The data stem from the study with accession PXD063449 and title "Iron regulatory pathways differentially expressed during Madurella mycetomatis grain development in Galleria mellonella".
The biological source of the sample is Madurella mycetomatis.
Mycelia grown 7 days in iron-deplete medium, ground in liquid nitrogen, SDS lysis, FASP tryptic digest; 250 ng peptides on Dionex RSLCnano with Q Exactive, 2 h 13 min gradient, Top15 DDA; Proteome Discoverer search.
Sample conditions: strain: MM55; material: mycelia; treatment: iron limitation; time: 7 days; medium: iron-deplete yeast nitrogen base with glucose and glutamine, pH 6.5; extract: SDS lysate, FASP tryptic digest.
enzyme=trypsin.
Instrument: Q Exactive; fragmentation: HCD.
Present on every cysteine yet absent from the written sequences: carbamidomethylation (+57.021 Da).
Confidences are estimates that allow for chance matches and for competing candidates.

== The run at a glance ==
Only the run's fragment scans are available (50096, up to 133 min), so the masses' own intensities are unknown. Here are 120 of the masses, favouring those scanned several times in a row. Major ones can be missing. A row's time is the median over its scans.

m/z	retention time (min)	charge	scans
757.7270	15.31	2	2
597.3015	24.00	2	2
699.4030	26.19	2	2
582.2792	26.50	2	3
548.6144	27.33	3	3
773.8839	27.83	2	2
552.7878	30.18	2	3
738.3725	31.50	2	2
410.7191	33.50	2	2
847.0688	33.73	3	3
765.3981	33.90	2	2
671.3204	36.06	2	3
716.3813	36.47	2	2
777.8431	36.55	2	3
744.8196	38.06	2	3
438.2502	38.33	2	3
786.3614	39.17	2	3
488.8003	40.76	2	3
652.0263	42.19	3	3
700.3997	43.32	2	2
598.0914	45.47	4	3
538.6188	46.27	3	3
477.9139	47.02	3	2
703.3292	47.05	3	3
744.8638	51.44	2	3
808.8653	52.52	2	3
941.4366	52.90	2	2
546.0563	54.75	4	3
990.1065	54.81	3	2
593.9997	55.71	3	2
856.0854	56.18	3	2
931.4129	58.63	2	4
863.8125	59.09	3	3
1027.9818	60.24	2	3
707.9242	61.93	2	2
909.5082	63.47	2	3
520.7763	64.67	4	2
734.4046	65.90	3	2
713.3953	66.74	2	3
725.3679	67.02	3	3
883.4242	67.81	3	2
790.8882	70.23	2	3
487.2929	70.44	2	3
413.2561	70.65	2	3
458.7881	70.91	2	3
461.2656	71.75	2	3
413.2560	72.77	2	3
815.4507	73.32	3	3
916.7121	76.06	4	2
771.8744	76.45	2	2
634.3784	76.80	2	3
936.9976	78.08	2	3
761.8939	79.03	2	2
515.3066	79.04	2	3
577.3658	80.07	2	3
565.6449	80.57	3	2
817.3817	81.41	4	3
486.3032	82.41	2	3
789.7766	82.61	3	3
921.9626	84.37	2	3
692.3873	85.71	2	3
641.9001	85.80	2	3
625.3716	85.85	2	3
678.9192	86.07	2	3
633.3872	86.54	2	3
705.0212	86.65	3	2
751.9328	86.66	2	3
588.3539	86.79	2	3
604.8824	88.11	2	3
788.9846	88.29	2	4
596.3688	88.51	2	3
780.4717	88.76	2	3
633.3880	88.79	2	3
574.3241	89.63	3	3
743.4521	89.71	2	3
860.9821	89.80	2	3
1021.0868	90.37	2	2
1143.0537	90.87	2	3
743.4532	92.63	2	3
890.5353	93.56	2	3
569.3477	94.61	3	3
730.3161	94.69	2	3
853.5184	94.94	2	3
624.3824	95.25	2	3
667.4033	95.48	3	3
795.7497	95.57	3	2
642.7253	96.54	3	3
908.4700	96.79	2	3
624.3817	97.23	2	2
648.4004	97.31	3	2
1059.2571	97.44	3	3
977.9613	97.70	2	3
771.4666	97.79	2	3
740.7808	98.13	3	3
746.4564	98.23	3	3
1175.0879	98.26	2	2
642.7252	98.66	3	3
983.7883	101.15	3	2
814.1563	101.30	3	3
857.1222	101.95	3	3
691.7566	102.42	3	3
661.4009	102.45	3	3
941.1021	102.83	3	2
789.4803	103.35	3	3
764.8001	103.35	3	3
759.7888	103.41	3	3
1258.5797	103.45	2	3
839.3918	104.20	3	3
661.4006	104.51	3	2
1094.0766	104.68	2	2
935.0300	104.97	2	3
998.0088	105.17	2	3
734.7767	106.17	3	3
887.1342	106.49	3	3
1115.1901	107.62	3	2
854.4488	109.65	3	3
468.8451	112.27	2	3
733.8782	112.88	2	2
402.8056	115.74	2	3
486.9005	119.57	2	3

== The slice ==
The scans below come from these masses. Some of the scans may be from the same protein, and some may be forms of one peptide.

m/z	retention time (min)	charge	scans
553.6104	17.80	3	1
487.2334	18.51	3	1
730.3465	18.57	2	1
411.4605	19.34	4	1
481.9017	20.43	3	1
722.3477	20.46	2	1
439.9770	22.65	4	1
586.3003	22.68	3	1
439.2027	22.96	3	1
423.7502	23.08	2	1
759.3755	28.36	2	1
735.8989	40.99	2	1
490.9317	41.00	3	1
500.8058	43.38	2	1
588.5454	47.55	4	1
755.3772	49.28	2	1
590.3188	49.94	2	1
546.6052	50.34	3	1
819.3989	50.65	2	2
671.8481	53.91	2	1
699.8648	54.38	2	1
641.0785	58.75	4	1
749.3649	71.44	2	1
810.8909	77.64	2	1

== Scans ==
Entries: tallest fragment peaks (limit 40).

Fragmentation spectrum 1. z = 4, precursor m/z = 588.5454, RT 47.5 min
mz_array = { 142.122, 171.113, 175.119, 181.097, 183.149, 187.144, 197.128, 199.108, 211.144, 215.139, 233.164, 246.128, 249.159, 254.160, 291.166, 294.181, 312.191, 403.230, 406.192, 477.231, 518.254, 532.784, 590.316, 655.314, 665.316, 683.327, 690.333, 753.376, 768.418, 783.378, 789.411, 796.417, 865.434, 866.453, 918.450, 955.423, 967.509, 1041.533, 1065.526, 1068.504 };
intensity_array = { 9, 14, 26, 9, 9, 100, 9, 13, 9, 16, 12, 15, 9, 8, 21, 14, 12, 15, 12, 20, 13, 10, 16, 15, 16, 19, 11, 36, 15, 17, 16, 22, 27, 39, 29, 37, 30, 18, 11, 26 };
Matched peaks:
ion	m/z
y1	175.119
y3	403.230
y4	518.254
y5	655.314
y6	783.378
y8	955.423
y9	1068.504
b2	215.139
b3	312.191
b2-18	197.128
b3-18	294.181
a2	187.144
internal-PRPNMS	683.327
Top hit: TIPRPNMSICILGDQHDIDR (confidence 0.90)

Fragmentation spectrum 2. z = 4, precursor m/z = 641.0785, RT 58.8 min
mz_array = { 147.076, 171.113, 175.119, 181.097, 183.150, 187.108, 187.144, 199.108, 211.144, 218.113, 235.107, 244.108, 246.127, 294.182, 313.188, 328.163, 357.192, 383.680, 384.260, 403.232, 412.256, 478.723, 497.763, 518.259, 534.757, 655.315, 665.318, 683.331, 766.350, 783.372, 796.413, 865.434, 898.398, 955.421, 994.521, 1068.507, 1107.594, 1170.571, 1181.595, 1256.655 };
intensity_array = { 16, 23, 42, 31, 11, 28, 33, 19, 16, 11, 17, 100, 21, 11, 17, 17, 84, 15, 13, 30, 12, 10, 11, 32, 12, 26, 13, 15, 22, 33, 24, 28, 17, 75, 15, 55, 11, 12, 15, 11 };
Compared with scan 1, the neutral mass is about 210.13 Da heavier. Recurring here: scan 1's y1, y3, y4, y5, y6, y8 and y9.
Matched peaks:
ion	m/z
y1	175.119
y3	403.232
y4	518.259
y5	655.315
y5(2+)	328.163
y6	783.372
y7	898.398
y8	955.421
y9	1068.507
y9(2+)	534.757
y10	1181.595
b2	211.144
b10	1107.594
b21(3+)	796.413
y6-17	766.350
y6-17(2+)	383.680
b3-18	294.182
a2	183.150
internal-LG	171.113
internal-PT-18	181.097
internal-PT	199.108
internal-PRPNMS	683.331
Top hit: LPTIPRPNMSICILGDQHDIDR (confidence 0.99)

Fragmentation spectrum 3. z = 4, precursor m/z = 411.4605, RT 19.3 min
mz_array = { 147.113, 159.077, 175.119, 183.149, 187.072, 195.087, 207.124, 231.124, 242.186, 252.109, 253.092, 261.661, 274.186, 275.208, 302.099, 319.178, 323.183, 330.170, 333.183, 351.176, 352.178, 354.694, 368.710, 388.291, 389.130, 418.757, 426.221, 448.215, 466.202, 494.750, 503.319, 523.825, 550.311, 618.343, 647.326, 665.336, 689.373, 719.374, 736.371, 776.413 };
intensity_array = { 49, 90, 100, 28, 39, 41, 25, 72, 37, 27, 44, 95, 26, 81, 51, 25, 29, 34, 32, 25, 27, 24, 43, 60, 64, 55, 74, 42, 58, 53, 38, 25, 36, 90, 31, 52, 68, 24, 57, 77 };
Matched peaks:
ion	m/z
y1	147.113
y2	275.208
y3	388.291
y4	503.319
y5	618.343
y7	776.413
b6	550.311
b7	665.336
b8	736.371
b7-18	647.326
internal-HGG	252.109
internal-ADD	302.099
internal-KHG	323.183
internal-HGGV	351.176
internal-SADD	389.130
Top hit: AKHGGVDAMSADDLKK (confidence 0.99)

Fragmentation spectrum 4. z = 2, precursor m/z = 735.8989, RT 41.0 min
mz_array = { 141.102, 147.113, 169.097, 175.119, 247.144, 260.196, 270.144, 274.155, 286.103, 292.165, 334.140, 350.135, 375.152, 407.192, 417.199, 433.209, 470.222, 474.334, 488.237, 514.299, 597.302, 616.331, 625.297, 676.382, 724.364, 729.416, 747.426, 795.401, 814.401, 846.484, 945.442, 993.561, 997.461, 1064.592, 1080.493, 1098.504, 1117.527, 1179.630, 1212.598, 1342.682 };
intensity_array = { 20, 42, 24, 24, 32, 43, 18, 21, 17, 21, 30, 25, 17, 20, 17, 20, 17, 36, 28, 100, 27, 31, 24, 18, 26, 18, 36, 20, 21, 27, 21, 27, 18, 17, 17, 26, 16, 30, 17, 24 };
Matched peaks:
ion	m/z
y1	147.113
y2	260.196
y4	474.334
y6	676.382
y7	747.426
y8	846.484
y9	993.561
y10	1064.592
y11	1179.630
y12	1342.682
b2	292.165
b3	407.192
b5	625.297
b6	724.364
b7	795.401
b9	997.461
b10	1098.504
y7-18	729.416
b2-18	274.155
b8-17(2+)	433.209
b10-18	1080.493
b11-18(2+)	597.302
internal-FV	247.144
internal-DAF	334.140
internal-YDA	350.135
internal-ASDT	375.152
internal-SDTL	417.199
Top hit: KYDAFVASDTLIK (confidence 0.99)
Looks chimeric with: AIPATAMQGDPLER (2+), giving y1 175.119, y4 514.299, y7 814.401, y8 945.442, y10 1117.527

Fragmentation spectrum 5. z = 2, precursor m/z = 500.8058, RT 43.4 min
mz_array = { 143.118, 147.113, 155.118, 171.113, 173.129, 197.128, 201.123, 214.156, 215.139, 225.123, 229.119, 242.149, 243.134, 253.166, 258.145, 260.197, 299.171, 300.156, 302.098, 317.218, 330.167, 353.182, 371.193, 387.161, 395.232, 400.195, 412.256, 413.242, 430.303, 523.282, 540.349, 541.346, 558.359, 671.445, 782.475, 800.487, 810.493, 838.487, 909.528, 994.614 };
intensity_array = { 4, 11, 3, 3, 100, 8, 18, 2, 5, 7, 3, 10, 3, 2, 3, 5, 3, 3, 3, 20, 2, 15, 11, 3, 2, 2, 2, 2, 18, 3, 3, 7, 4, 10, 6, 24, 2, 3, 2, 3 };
Matched peaks:
ion	m/z
y1	147.113
y2	260.197
y3	317.218
y4	430.303
y5	558.359
y6	671.445
y7	800.487
b2	201.123
b3	330.167
y7-18	782.475
a2	173.129
internal-IG-28	143.118
internal-IG	171.113
internal-LQ-28	214.156
internal-EL-28	215.139
internal-EL-18	225.123
internal-VE	229.119
internal-LQ	242.149
internal-EL	243.134
internal-QIG	299.171
internal-ELQ-18	353.182
internal-ELQ	371.193
internal-LQIG	412.256
Top hit: TVELQIGLK (confidence 0.99)

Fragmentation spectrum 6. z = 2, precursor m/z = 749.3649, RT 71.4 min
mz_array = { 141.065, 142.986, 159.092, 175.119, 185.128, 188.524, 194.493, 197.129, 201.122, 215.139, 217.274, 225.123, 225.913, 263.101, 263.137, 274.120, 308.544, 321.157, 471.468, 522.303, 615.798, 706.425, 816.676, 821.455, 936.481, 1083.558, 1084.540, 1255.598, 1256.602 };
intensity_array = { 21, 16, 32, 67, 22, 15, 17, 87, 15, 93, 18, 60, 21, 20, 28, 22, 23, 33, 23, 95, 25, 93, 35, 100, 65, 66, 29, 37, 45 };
Matched peaks:
ion	m/z
y1	175.119
y4	522.303
y6	706.425
y7	821.455
y8	936.481
y9	1083.558
y11	1255.598
y2-17	321.157
b2-18	225.123
a2	215.139
internal-AI	185.128
internal-DF	263.101
y11 iso1	1256.602
Top hit: ELGDFDDAIALYR (confidence 0.99)

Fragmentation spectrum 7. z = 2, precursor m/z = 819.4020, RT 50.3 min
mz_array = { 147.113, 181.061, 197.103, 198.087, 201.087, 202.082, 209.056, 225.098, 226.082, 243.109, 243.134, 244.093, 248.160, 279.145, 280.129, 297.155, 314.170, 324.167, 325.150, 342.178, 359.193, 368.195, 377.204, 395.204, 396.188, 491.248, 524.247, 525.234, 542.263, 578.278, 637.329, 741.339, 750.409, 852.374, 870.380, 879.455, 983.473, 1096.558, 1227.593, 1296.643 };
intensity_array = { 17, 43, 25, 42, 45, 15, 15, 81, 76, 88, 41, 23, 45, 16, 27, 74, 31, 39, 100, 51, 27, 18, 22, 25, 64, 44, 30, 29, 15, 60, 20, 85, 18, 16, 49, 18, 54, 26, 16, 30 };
Matched peaks:
ion	m/z
y1	147.113
y2	248.160
y3	377.204
y4	491.248
y5	578.278
y6	741.339
y7	870.380
y8	983.473
y9	1096.558
y11	1296.643
b2	243.109
b3	342.178
b5	542.263
y3-18	359.193
y7-18	852.374
b2-18	225.098
b2-17	226.082
b3-18	324.167
b3-17	325.150
b4-18	395.204
b4-17	396.188
b5-18	524.247
b5-17	525.234
b6-18	637.329
b7-18	750.409
b8-18	879.455
internal-AE	201.087
internal-SN	202.082
internal-EL	243.134
internal-NE	244.093
internal-AEL	314.170
Top hit: QNVAELLEYSNETK (confidence 0.99)

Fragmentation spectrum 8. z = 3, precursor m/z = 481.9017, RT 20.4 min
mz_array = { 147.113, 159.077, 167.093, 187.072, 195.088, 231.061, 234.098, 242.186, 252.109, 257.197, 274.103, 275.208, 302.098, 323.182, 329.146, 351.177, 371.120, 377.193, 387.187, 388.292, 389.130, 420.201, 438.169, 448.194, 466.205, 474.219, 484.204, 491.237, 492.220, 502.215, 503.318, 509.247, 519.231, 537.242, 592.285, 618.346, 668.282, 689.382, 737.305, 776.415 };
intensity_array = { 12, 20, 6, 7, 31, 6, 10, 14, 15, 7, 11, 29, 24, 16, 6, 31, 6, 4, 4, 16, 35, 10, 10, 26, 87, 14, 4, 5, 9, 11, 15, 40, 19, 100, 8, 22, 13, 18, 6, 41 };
Compared with scan 3, this peptide measures about 199.13 Da lighter. Shared peaks include that scan's y1, y2, y3, y4, y5 and y7. Shifted by that mass: scan 3's b6 to 351.177 (b4 here), b7 to 466.205 (b5 here), b8 to 537.242 (b6 here).
Matched peaks:
ion	m/z
y1	147.113
y2	275.208
y3	388.292
y4	503.318
y5	618.346
y6	689.382
y7	776.415
b2	195.088
b3	252.109
b4	351.177
b5	466.205
b6	537.242
b7	668.282
y2-18	257.197
b3-18	234.098
b5-18	448.194
b6-18	519.231
b8-18	737.305
a2	167.093
a4	323.182
a6	509.247
internal-SA	159.077
internal-DA	187.072
internal-DD	231.061
internal-LK	242.186
internal-SAD	274.103
internal-ADD	302.098
internal-GGVD	329.146
internal-SADD	389.130
Top hit: HGGVDAMSADDLKK (confidence 0.99)

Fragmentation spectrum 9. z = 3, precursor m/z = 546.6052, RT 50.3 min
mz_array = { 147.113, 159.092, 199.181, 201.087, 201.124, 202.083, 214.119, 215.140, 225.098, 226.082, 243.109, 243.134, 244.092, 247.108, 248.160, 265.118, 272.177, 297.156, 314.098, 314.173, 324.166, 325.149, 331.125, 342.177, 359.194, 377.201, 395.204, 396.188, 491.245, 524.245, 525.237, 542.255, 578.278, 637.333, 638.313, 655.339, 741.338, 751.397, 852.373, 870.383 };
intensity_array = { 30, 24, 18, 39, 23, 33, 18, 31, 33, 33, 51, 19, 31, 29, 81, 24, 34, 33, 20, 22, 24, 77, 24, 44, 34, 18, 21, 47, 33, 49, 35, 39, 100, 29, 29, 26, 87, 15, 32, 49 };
The same neutral mass as scan 7, at another charge and at about the same time. Shared peaks include that scan's b5, y1, y2, y3, y4, y5, y6 and y7.
Matched peaks:
ion	m/z
y1	147.113
y2	248.160
y3	377.201
y4	491.245
y5	578.278
y6	741.338
y7	870.383
b2	243.109
b3	342.177
b5	542.255
b6	655.339
y3-18	359.194
y7-18	852.373
b2-18	225.098
b2-17	226.082
b3-18	324.166
b3-17	325.149
b4-18	395.204
b4-17	396.188
b5-18	524.245
b6-18	637.333
b6-17	638.313
b7-17	751.397
internal-AE	201.087
internal-SN	202.083
internal-NV	214.119
internal-EL-28	215.140
internal-EL	243.134
internal-NE	244.092
internal-AEL	314.173
internal-SNE	331.125
Top hit: QNVAELLEYSNETK (confidence 0.99)

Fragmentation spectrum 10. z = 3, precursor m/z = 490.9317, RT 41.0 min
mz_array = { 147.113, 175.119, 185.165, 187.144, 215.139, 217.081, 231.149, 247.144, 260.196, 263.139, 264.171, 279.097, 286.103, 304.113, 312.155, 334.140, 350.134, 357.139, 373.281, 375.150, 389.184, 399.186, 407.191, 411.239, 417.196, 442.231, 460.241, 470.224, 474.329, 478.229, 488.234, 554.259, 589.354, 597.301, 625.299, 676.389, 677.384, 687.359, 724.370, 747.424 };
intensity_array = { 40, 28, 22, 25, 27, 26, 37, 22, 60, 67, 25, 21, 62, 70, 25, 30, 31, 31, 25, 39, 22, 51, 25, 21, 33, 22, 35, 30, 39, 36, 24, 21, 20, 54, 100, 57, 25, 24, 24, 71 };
The same neutral mass as scan 4, at another charge and at about the same time. Shared peaks include that scan's b3, b5, b6, y1, y2, y4, y6 and y7.
Matched peaks:
ion	m/z
y1	147.113
y2	260.196
y3	373.281
y3(2+)	187.144
y4	474.329
y5	589.354
y6	676.389
y7	747.424
b3	407.191
b4	478.229
b5	625.299
b6	724.370
b3-18	389.184
b11-18(2+)	597.301
a2	264.171
internal-TL	215.139
internal-DT	217.081
internal-FV	247.144
internal-YD	279.097
internal-SDT-18	286.103
internal-SDT	304.113
internal-DAF	334.140
internal-YDA	350.134
internal-ASDT	375.150
internal-SDTL	417.196
Top hit: KYDAFVASDTLIK (confidence 0.99)

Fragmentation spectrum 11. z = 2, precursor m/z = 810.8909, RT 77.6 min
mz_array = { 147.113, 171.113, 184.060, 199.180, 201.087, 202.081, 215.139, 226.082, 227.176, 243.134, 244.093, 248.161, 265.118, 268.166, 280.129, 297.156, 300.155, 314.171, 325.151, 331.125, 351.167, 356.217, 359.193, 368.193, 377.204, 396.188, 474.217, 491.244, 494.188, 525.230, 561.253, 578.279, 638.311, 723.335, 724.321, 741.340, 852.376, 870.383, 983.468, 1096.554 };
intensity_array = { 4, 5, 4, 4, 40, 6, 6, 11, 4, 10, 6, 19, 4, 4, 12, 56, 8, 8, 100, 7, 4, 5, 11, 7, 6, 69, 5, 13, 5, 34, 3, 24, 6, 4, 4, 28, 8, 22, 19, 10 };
Compared with scan 7, this peptide measures about 17.02 Da lighter. Recurring here: that scan's y2, y3, y4, y5, y6, y7, y8 and y9. Shifted by that mass: that scan's b2 to 226.082, b3 to 325.151, b5 to 525.230.
Matched peaks:
ion	m/z
y1	147.113
y2	248.161
y3	377.204
y4	491.244
y5	578.279
y6	741.340
y7	870.383
y8	983.468
y9	1096.554
b2	226.082
b3	325.151
b4	396.188
b5	525.230
b6	638.311
y3-18	359.193
y4-17	474.217
y5-17	561.253
y6-18	723.335
y6-17	724.321
y7-18	852.376
a3	297.156
a4	368.193
internal-VA	171.113
internal-LL-28	199.180
internal-AE	201.087
internal-SN	202.081
internal-EL-28	215.139
internal-LL	227.176
internal-EL	243.134
internal-NE	244.093
internal-VAE	300.155
internal-AEL	314.171
internal-SNE	331.125
internal-ELL	356.217
internal-EYSN	494.188
Top hit: (-17.03)-QNVAELLEYSNETK (confidence 0.99)

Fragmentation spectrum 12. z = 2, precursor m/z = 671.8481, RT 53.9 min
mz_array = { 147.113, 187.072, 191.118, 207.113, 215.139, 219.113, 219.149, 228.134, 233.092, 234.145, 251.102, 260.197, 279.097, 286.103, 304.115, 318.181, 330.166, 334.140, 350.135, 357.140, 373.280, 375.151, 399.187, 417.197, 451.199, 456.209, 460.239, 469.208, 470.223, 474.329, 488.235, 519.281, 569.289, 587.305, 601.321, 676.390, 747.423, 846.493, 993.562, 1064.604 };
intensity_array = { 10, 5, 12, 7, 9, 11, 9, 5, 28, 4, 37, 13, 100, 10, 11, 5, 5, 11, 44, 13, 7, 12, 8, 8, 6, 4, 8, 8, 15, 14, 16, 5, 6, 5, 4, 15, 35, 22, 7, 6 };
Against scan 10, this peptide measures about 128.09 Da lighter. Recurring here: scan 10's y1, y2, y3, y4, y6 and y7. Moved by the same mass: that scan's b3 to 279.097 (b2 here), b4 to 350.135 (b3 here).
Matched peaks:
ion	m/z
y1	147.113
y2	260.197
y3	373.280
y4	474.329
y6	676.390
y7	747.423
y8	846.493
y9	993.562
y10	1064.604
b2	279.097
b3	350.135
a2	251.102
internal-DA	187.072
internal-AF-28	191.118
internal-TL	215.139
internal-AF	219.113
internal-SDT-18	286.103
internal-SDT	304.115
internal-AFV	318.181
internal-DTL	330.166
internal-DAF	334.140
internal-ASDT	375.151
internal-SDTL	417.197
Top hit: YDAFVASDTLIK (confidence 0.99)

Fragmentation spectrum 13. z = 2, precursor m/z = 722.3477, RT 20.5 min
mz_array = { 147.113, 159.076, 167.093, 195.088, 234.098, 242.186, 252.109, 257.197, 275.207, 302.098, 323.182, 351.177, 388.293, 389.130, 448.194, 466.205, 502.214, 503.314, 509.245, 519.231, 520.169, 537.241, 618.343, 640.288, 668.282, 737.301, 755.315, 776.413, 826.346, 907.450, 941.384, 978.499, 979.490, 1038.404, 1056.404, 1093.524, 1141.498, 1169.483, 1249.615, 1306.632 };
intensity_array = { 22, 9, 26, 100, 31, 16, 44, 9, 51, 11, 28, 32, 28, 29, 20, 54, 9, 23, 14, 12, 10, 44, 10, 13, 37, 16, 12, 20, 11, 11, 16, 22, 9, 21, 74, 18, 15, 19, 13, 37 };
Same neutral mass as scan 8, in a different charge state and at about the same time. The peaks in common include that scan's b6, b7, y1, y2, y3, y4, y5 and y7.
Matched peaks:
ion	m/z
y1	147.113
y2	275.207
y3	388.293
y4	503.314
y5	618.343
y7	776.413
y8	907.450
y9	978.499
y10	1093.524
y12	1249.615
y13	1306.632
b2	195.088
b3	252.109
b4	351.177
b5	466.205
b6	537.241
b7	668.282
b8	755.315
b9	826.346
b10	941.384
b11	1056.404
b12	1169.483
y2-18	257.197
b3-18	234.098
b5-18	448.194
b6-18	519.231
b8-18	737.301
b11-18	1038.404
b13-18(2+)	640.288
a2	167.093
a4	323.182
a6	509.245
a12	1141.498
internal-SA	159.076
internal-LK	242.186
internal-ADD	302.098
internal-SADD	389.130
Top hit: HGGVDAMSADDLKK (confidence 0.99)

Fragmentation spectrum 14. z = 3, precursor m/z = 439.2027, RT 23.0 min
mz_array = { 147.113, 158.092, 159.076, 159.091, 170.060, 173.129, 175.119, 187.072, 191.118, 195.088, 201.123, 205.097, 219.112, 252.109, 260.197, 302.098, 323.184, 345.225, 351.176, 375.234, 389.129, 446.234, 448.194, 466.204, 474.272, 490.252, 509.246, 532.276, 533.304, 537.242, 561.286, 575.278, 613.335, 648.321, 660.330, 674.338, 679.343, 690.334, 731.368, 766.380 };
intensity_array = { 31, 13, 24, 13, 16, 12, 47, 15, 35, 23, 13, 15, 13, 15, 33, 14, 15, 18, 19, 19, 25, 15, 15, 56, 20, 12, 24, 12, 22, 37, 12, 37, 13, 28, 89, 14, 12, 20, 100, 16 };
Relative to scan 13, this peptide measures about 128.09 Da lighter. Recurring here: that scan's b2, b3, b4, b5, b6 and y1. Shifted by that mass: scan 13's y3 to 260.197 (y2 here), y5 to 490.252 (y4 here), y7 to 648.321 (y6 here).
Matched peaks:
ion	m/z
y1	147.113
y2	260.197
y4	490.252
y5	561.286
y6	648.321
b2	195.088
b3	252.109
b4	351.176
b5	466.204
b6	537.242
b5-18	448.194
a4	323.184
a6	509.246
internal-ADD	302.098
internal-SADD	389.129
Top hit: HGGVDAMSADDLK (confidence 0.99)

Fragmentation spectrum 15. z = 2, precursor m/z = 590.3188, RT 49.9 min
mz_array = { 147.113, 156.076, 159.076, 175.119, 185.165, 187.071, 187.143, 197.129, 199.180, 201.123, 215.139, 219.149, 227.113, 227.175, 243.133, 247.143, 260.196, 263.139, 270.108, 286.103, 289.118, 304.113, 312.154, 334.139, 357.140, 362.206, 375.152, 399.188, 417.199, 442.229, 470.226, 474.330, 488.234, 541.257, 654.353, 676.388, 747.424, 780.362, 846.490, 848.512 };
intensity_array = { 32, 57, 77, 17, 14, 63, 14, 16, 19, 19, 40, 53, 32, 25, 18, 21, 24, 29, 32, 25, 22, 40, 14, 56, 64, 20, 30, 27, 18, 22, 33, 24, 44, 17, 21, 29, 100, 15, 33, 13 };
Compared with scan 12, this peptide measures about 163.06 Da lighter. The peaks in common include scan 12's y1, y2, y4, y6, y7 and y8. Shifted by that mass: scan 12's b3 to 187.071 (b2 here).
Matched peaks:
ion	m/z
y1	147.113
y2	260.196
y4	474.330
y6	676.388
y7	747.424
y8	846.490
b2	187.071
b3	334.139
a2	159.076
internal-SDT-18	286.103
internal-SDT	304.113
internal-ASDT	375.152
internal-SDTL	417.199
Top hit: DAFVASDTLIK (confidence 0.99)

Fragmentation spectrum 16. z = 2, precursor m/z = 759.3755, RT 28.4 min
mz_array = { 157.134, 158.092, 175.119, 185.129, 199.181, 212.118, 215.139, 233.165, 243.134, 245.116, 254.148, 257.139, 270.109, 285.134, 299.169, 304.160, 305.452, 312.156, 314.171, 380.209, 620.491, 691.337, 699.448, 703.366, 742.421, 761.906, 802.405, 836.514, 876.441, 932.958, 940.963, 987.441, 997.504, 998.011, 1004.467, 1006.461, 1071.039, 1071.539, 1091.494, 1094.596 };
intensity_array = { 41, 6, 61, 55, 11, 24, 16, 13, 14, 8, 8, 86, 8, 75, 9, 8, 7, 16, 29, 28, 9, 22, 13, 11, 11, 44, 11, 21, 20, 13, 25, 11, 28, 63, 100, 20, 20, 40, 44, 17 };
Matched peaks:
ion	m/z
y1	175.119
y2	304.160
y6	691.337
y9	1004.467
y10	1091.494
b2	185.129
b3	314.171
y1-17	158.092
y9-17	987.441
a2	157.134
Top hit: ALELSPSETQSAER (confidence 0.99)

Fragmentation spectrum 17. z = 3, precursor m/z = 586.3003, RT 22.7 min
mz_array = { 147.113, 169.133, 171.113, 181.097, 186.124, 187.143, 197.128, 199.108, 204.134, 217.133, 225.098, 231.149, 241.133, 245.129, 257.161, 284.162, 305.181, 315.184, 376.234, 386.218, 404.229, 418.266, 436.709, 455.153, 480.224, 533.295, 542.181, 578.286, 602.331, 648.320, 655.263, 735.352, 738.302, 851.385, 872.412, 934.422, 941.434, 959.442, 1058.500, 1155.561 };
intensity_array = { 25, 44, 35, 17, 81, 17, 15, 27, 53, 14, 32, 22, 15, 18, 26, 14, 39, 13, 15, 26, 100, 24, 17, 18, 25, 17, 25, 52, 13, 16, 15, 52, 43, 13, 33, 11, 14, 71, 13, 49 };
Matched peaks:
ion	m/z
y1	147.113
y2	204.134
y3	305.181
y4	418.266
y5	533.295
y6	648.320
y7	735.352
y8	872.412
y8(2+)	436.709
y9	959.442
y9(2+)	480.224
y11	1155.561
y11(2+)	578.286
b3	257.161
b4	404.229
b6	602.331
y2-18	186.124
y9-18	941.434
b4-18	386.218
a4	376.234
internal-PV-28	169.133
internal-PT-28	171.113
internal-PT-18	181.097
internal-PV	197.128
internal-PT	199.108
internal-FP-28	217.133
internal-SH	225.098
internal-FP	245.129
internal-PVS	284.162
internal-HSDD	455.153
Top hit: AGKFPTPVSHSDDLTGK (confidence 0.99)

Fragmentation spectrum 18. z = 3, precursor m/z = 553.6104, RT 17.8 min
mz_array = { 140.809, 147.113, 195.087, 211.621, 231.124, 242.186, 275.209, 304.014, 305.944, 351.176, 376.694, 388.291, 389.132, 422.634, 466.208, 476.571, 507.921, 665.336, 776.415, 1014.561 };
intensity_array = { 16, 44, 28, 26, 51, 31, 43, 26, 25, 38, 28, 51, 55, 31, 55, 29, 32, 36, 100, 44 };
Relative to scan 3, the neutral mass is about 16.00 Da heavier. Recurring here: scan 3's b7, y1, y2, y3 and y7.
Matched peaks:
ion	m/z
y1	147.113
y2	275.209
y3	388.291
y7	776.415
b7	665.336
internal-HGGV	351.176
internal-SADD	389.132
Top hit: AKHGGVDAM(+15.99)SADDLKK (confidence 0.90)

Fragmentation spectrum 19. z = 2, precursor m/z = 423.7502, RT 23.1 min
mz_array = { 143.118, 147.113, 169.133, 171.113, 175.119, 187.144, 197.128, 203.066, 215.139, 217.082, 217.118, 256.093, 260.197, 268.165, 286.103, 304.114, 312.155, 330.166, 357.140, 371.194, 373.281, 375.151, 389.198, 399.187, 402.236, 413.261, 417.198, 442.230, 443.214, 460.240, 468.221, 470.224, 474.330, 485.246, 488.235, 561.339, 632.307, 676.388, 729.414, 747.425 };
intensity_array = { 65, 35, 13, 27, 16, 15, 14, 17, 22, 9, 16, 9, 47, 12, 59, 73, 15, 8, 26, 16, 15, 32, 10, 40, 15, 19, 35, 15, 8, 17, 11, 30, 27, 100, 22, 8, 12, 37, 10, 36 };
Compared with scan 15, this peptide measures about 333.14 Da lighter. The peaks in common include that scan's y1, y2, y4, y6 and y7.
Matched peaks:
ion	m/z
y1	147.113
y2	260.197
y3	373.281
y4	474.330
y6	676.388
y7	747.425
b2	171.113
y7-18	729.414
a2	143.118
internal-SDT-18	286.103
internal-SDT	304.114
internal-DTL-18	312.155
internal-DTL	330.166
internal-ASDT	375.151
internal-SDTL	417.198
Top hit: VASDTLIK (confidence 0.99)

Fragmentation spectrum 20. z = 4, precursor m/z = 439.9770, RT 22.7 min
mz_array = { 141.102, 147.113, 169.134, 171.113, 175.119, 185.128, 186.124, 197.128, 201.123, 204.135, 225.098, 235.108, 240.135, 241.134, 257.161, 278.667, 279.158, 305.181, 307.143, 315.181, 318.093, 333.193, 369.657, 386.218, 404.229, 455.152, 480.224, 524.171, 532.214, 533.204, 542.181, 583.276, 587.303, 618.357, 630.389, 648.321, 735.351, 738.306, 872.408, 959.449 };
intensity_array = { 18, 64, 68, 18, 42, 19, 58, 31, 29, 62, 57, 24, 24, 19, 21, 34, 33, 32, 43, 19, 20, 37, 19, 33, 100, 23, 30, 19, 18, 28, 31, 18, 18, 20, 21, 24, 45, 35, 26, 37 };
The same neutral mass as scan 17, at another charge and at about the same time. Shared peaks include scan 17's y1, y2, y3, y6, y7, y8, y9 and y9(2+).
Matched peaks:
ion	m/z
y1	147.113
y2	204.135
y3	305.181
y6	648.321
y7	735.351
y8	872.408
y9	959.449
y9(2+)	480.224
b3	257.161
b4	404.229
y2-18	186.124
y4-17(2+)	201.123
b3-17	240.135
b4-18	386.218
internal-PV-28	169.134
internal-PV	197.128
internal-SH	225.098
internal-SDD	318.093
internal-GKF	333.193
internal-HSDD	455.152
Top hit: AGKFPTPVSHSDDLTGK (confidence 0.99)

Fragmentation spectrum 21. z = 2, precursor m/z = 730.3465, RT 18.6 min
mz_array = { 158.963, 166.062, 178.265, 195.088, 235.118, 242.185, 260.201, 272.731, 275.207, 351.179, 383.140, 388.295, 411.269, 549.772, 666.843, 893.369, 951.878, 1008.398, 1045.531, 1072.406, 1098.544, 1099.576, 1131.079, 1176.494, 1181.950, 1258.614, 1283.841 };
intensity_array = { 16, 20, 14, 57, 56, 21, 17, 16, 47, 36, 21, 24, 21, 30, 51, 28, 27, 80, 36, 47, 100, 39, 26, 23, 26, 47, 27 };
Against scan 8, the neutral mass is about 16.00 Da heavier. Recurring here: scan 8's b2, b4, y2 and y3.
Matched peaks:
ion	m/z
y2	275.207
y3	388.295
b2	195.088
b4	351.179
b11	1072.406
Top hit: HGGVDAM(+15.99)SADDLKK (confidence 0.90)

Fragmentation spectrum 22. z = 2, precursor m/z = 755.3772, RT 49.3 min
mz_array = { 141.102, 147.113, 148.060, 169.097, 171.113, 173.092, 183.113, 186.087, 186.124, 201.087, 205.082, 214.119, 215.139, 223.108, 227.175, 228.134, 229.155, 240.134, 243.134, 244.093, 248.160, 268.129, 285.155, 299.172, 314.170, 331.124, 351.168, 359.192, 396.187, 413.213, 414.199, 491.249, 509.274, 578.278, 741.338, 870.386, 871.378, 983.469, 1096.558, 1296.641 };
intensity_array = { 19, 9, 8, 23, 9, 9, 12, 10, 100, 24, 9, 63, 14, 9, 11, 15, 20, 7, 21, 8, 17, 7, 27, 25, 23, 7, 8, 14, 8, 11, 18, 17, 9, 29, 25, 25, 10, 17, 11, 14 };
Relative to scan 7, the neutral mass is about 128.05 Da lighter. The peaks in common include scan 7's y2, y4, y5, y6, y7, y8, y9 and y11.
Matched peaks:
ion	m/z
y1	147.113
y2	248.160
y4	491.249
y5	578.278
y6	741.338
y7	870.386
y8	983.469
y9	1096.558
y11	1296.641
b2	214.119
b3	285.155
b4	414.199
y3-18	359.192
b3-17	268.129
b4-18	396.187
b5-18	509.274
a2	186.124
internal-VA	171.113
internal-AE-28	173.092
internal-AE	201.087
internal-EL-28	215.139
internal-LL	227.175
internal-EL	243.134
internal-NE	244.093
internal-AEL	314.170
internal-SNE	331.124
Top hit: NVAELLEYSNETK (confidence 0.99)

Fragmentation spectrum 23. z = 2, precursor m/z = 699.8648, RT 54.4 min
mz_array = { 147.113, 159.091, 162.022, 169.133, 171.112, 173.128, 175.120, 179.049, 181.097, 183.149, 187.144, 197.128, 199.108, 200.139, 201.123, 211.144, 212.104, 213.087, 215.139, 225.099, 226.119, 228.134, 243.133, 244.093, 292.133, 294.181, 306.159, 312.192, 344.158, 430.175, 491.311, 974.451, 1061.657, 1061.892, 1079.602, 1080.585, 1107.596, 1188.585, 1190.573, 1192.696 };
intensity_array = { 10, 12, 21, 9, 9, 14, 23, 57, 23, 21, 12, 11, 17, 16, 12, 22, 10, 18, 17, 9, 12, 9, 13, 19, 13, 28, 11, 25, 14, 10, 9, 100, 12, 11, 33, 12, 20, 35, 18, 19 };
Matched peaks:
ion	m/z
y1	179.049
y2	292.133
y8	974.451
y10	1188.585
b2	211.144
b3	312.192
b10	1107.596
b3-18	294.181
a2	183.149
a10	1079.602
internal-PT-28	171.112
internal-SI-28	173.128
internal-PT-18	181.097
internal-TI-28	187.144
internal-TI-18	197.128
internal-PT	199.108
internal-SI	201.123
internal-PN	212.104
internal-TI	215.139
internal-PNMS	430.175
Top hit: LPTIPRPNMSIC (confidence 0.85)

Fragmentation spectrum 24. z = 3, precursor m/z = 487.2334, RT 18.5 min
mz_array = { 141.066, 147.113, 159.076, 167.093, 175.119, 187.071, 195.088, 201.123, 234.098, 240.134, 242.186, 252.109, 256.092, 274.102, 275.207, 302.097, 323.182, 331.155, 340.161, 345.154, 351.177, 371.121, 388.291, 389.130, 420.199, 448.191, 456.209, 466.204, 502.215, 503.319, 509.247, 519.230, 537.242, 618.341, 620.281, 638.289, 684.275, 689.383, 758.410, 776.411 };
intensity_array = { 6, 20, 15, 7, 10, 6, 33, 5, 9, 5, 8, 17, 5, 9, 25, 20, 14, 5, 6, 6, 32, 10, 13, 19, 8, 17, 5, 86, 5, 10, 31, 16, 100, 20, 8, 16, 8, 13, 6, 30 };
Same neutral mass as scan 21, at another charge and at about the same time. The peaks in common include that scan's b2, b4, y2 and y3.
Matched peaks:
ion	m/z
y1	147.113
y2	275.207
y3	388.291
y4	503.319
y5	618.341
y6	689.383
y7	776.411
b2	195.088
b3	252.109
b4	351.177
b5	466.204
b6	537.242
b7	684.275
y7-18	758.410
b3-18	234.098
b5-18	448.191
b6-18	519.230
b7-64	620.281
a2	167.093
a4	323.182
a6	509.247
internal-SA-18	141.066
internal-SA	159.076
internal-DA	187.071
internal-LK	242.186
internal-SAD-18	256.092
internal-SAD	274.102
internal-ADD	302.097
internal-SADD	389.130
Top hit: HGGVDAM(+15.99)SADDLKK (confidence 0.99)

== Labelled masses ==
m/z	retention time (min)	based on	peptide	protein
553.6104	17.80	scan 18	AKHGGVDAM(+15.99)SADDLKK	Ribosomal protein (A0A175VN17)
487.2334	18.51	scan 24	HGGVDAM(+15.99)SADDLKK	Ribosomal protein (A0A175VN17)
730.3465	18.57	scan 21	HGGVDAM(+15.99)SADDLKK	Ribosomal protein (A0A175VN17)
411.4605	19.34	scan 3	AKHGGVDAMSADDLKK	Ribosomal protein (A0A175VN17)
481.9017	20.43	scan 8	HGGVDAMSADDLKK	Ribosomal protein (A0A175VN17)
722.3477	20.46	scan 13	HGGVDAMSADDLKK	Ribosomal protein (A0A175VN17)
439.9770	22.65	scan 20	AGKFPTPVSHSDDLTGK	Ribosomal protein (A0A175VN17)
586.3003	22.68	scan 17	AGKFPTPVSHSDDLTGK	Ribosomal protein (A0A175VN17)
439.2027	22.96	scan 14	HGGVDAMSADDLK	Ribosomal protein (A0A175VN17)
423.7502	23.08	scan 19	VASDTLIK	Ribosomal protein (A0A175VN17)
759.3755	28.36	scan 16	ALELSPSETQSAER	Superkiller protein 3 (A0A175WB91)
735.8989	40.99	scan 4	KYDAFVASDTLIK	Ribosomal protein (A0A175VN17)
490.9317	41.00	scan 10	KYDAFVASDTLIK	Ribosomal protein (A0A175VN17)
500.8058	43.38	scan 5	TVELQIGLK	Ribosomal protein (A0A175VN17)
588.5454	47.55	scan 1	TIPRPNMSICILGDQHDIDR	Ribosomal protein (A0A175VN17)
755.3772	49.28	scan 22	NVAELLEYSNETK	Ribosomal protein (A0A175VN17)
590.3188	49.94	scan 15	DAFVASDTLIK	Ribosomal protein (A0A175VN17)
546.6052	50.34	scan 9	QNVAELLEYSNETK	Ribosomal protein (A0A175VN17)
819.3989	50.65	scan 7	QNVAELLEYSNETK	Ribosomal protein (A0A175VN17)
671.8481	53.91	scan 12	YDAFVASDTLIK	Ribosomal protein (A0A175VN17)
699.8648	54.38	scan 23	LPTIPRPNMSIC	Ribosomal protein (A0A175VN17)
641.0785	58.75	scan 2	LPTIPRPNMSICILGDQHDIDR	Ribosomal protein (A0A175VN17)
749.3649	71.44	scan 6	ELGDFDDAIALYR	Superkiller protein 3 (A0A175WB91)
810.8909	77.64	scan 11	(-17.03)-QNVAELLEYSNETK	Ribosomal protein (A0A175VN17)

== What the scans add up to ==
- Scans 1, 2, 3, 4, 5, 7, 8, 9, 10, 11, 12, 13, 14, 15, 17, 18, 19, 20, 21, 22, 23 and 24: 14 peptides of Ribosomal protein (MMYC01_210584, A0A175VN17). These scans cover residues 11-24, 31-39, 55-92, 106-118 and 131-147 of its 217 residues.
- Scans 6 and 16: 2 peptides of Superkiller protein 3 (MMYC01_203821, A0A175WB91). These scans cover residues 602-615 and 742-754 of its 1420 residues.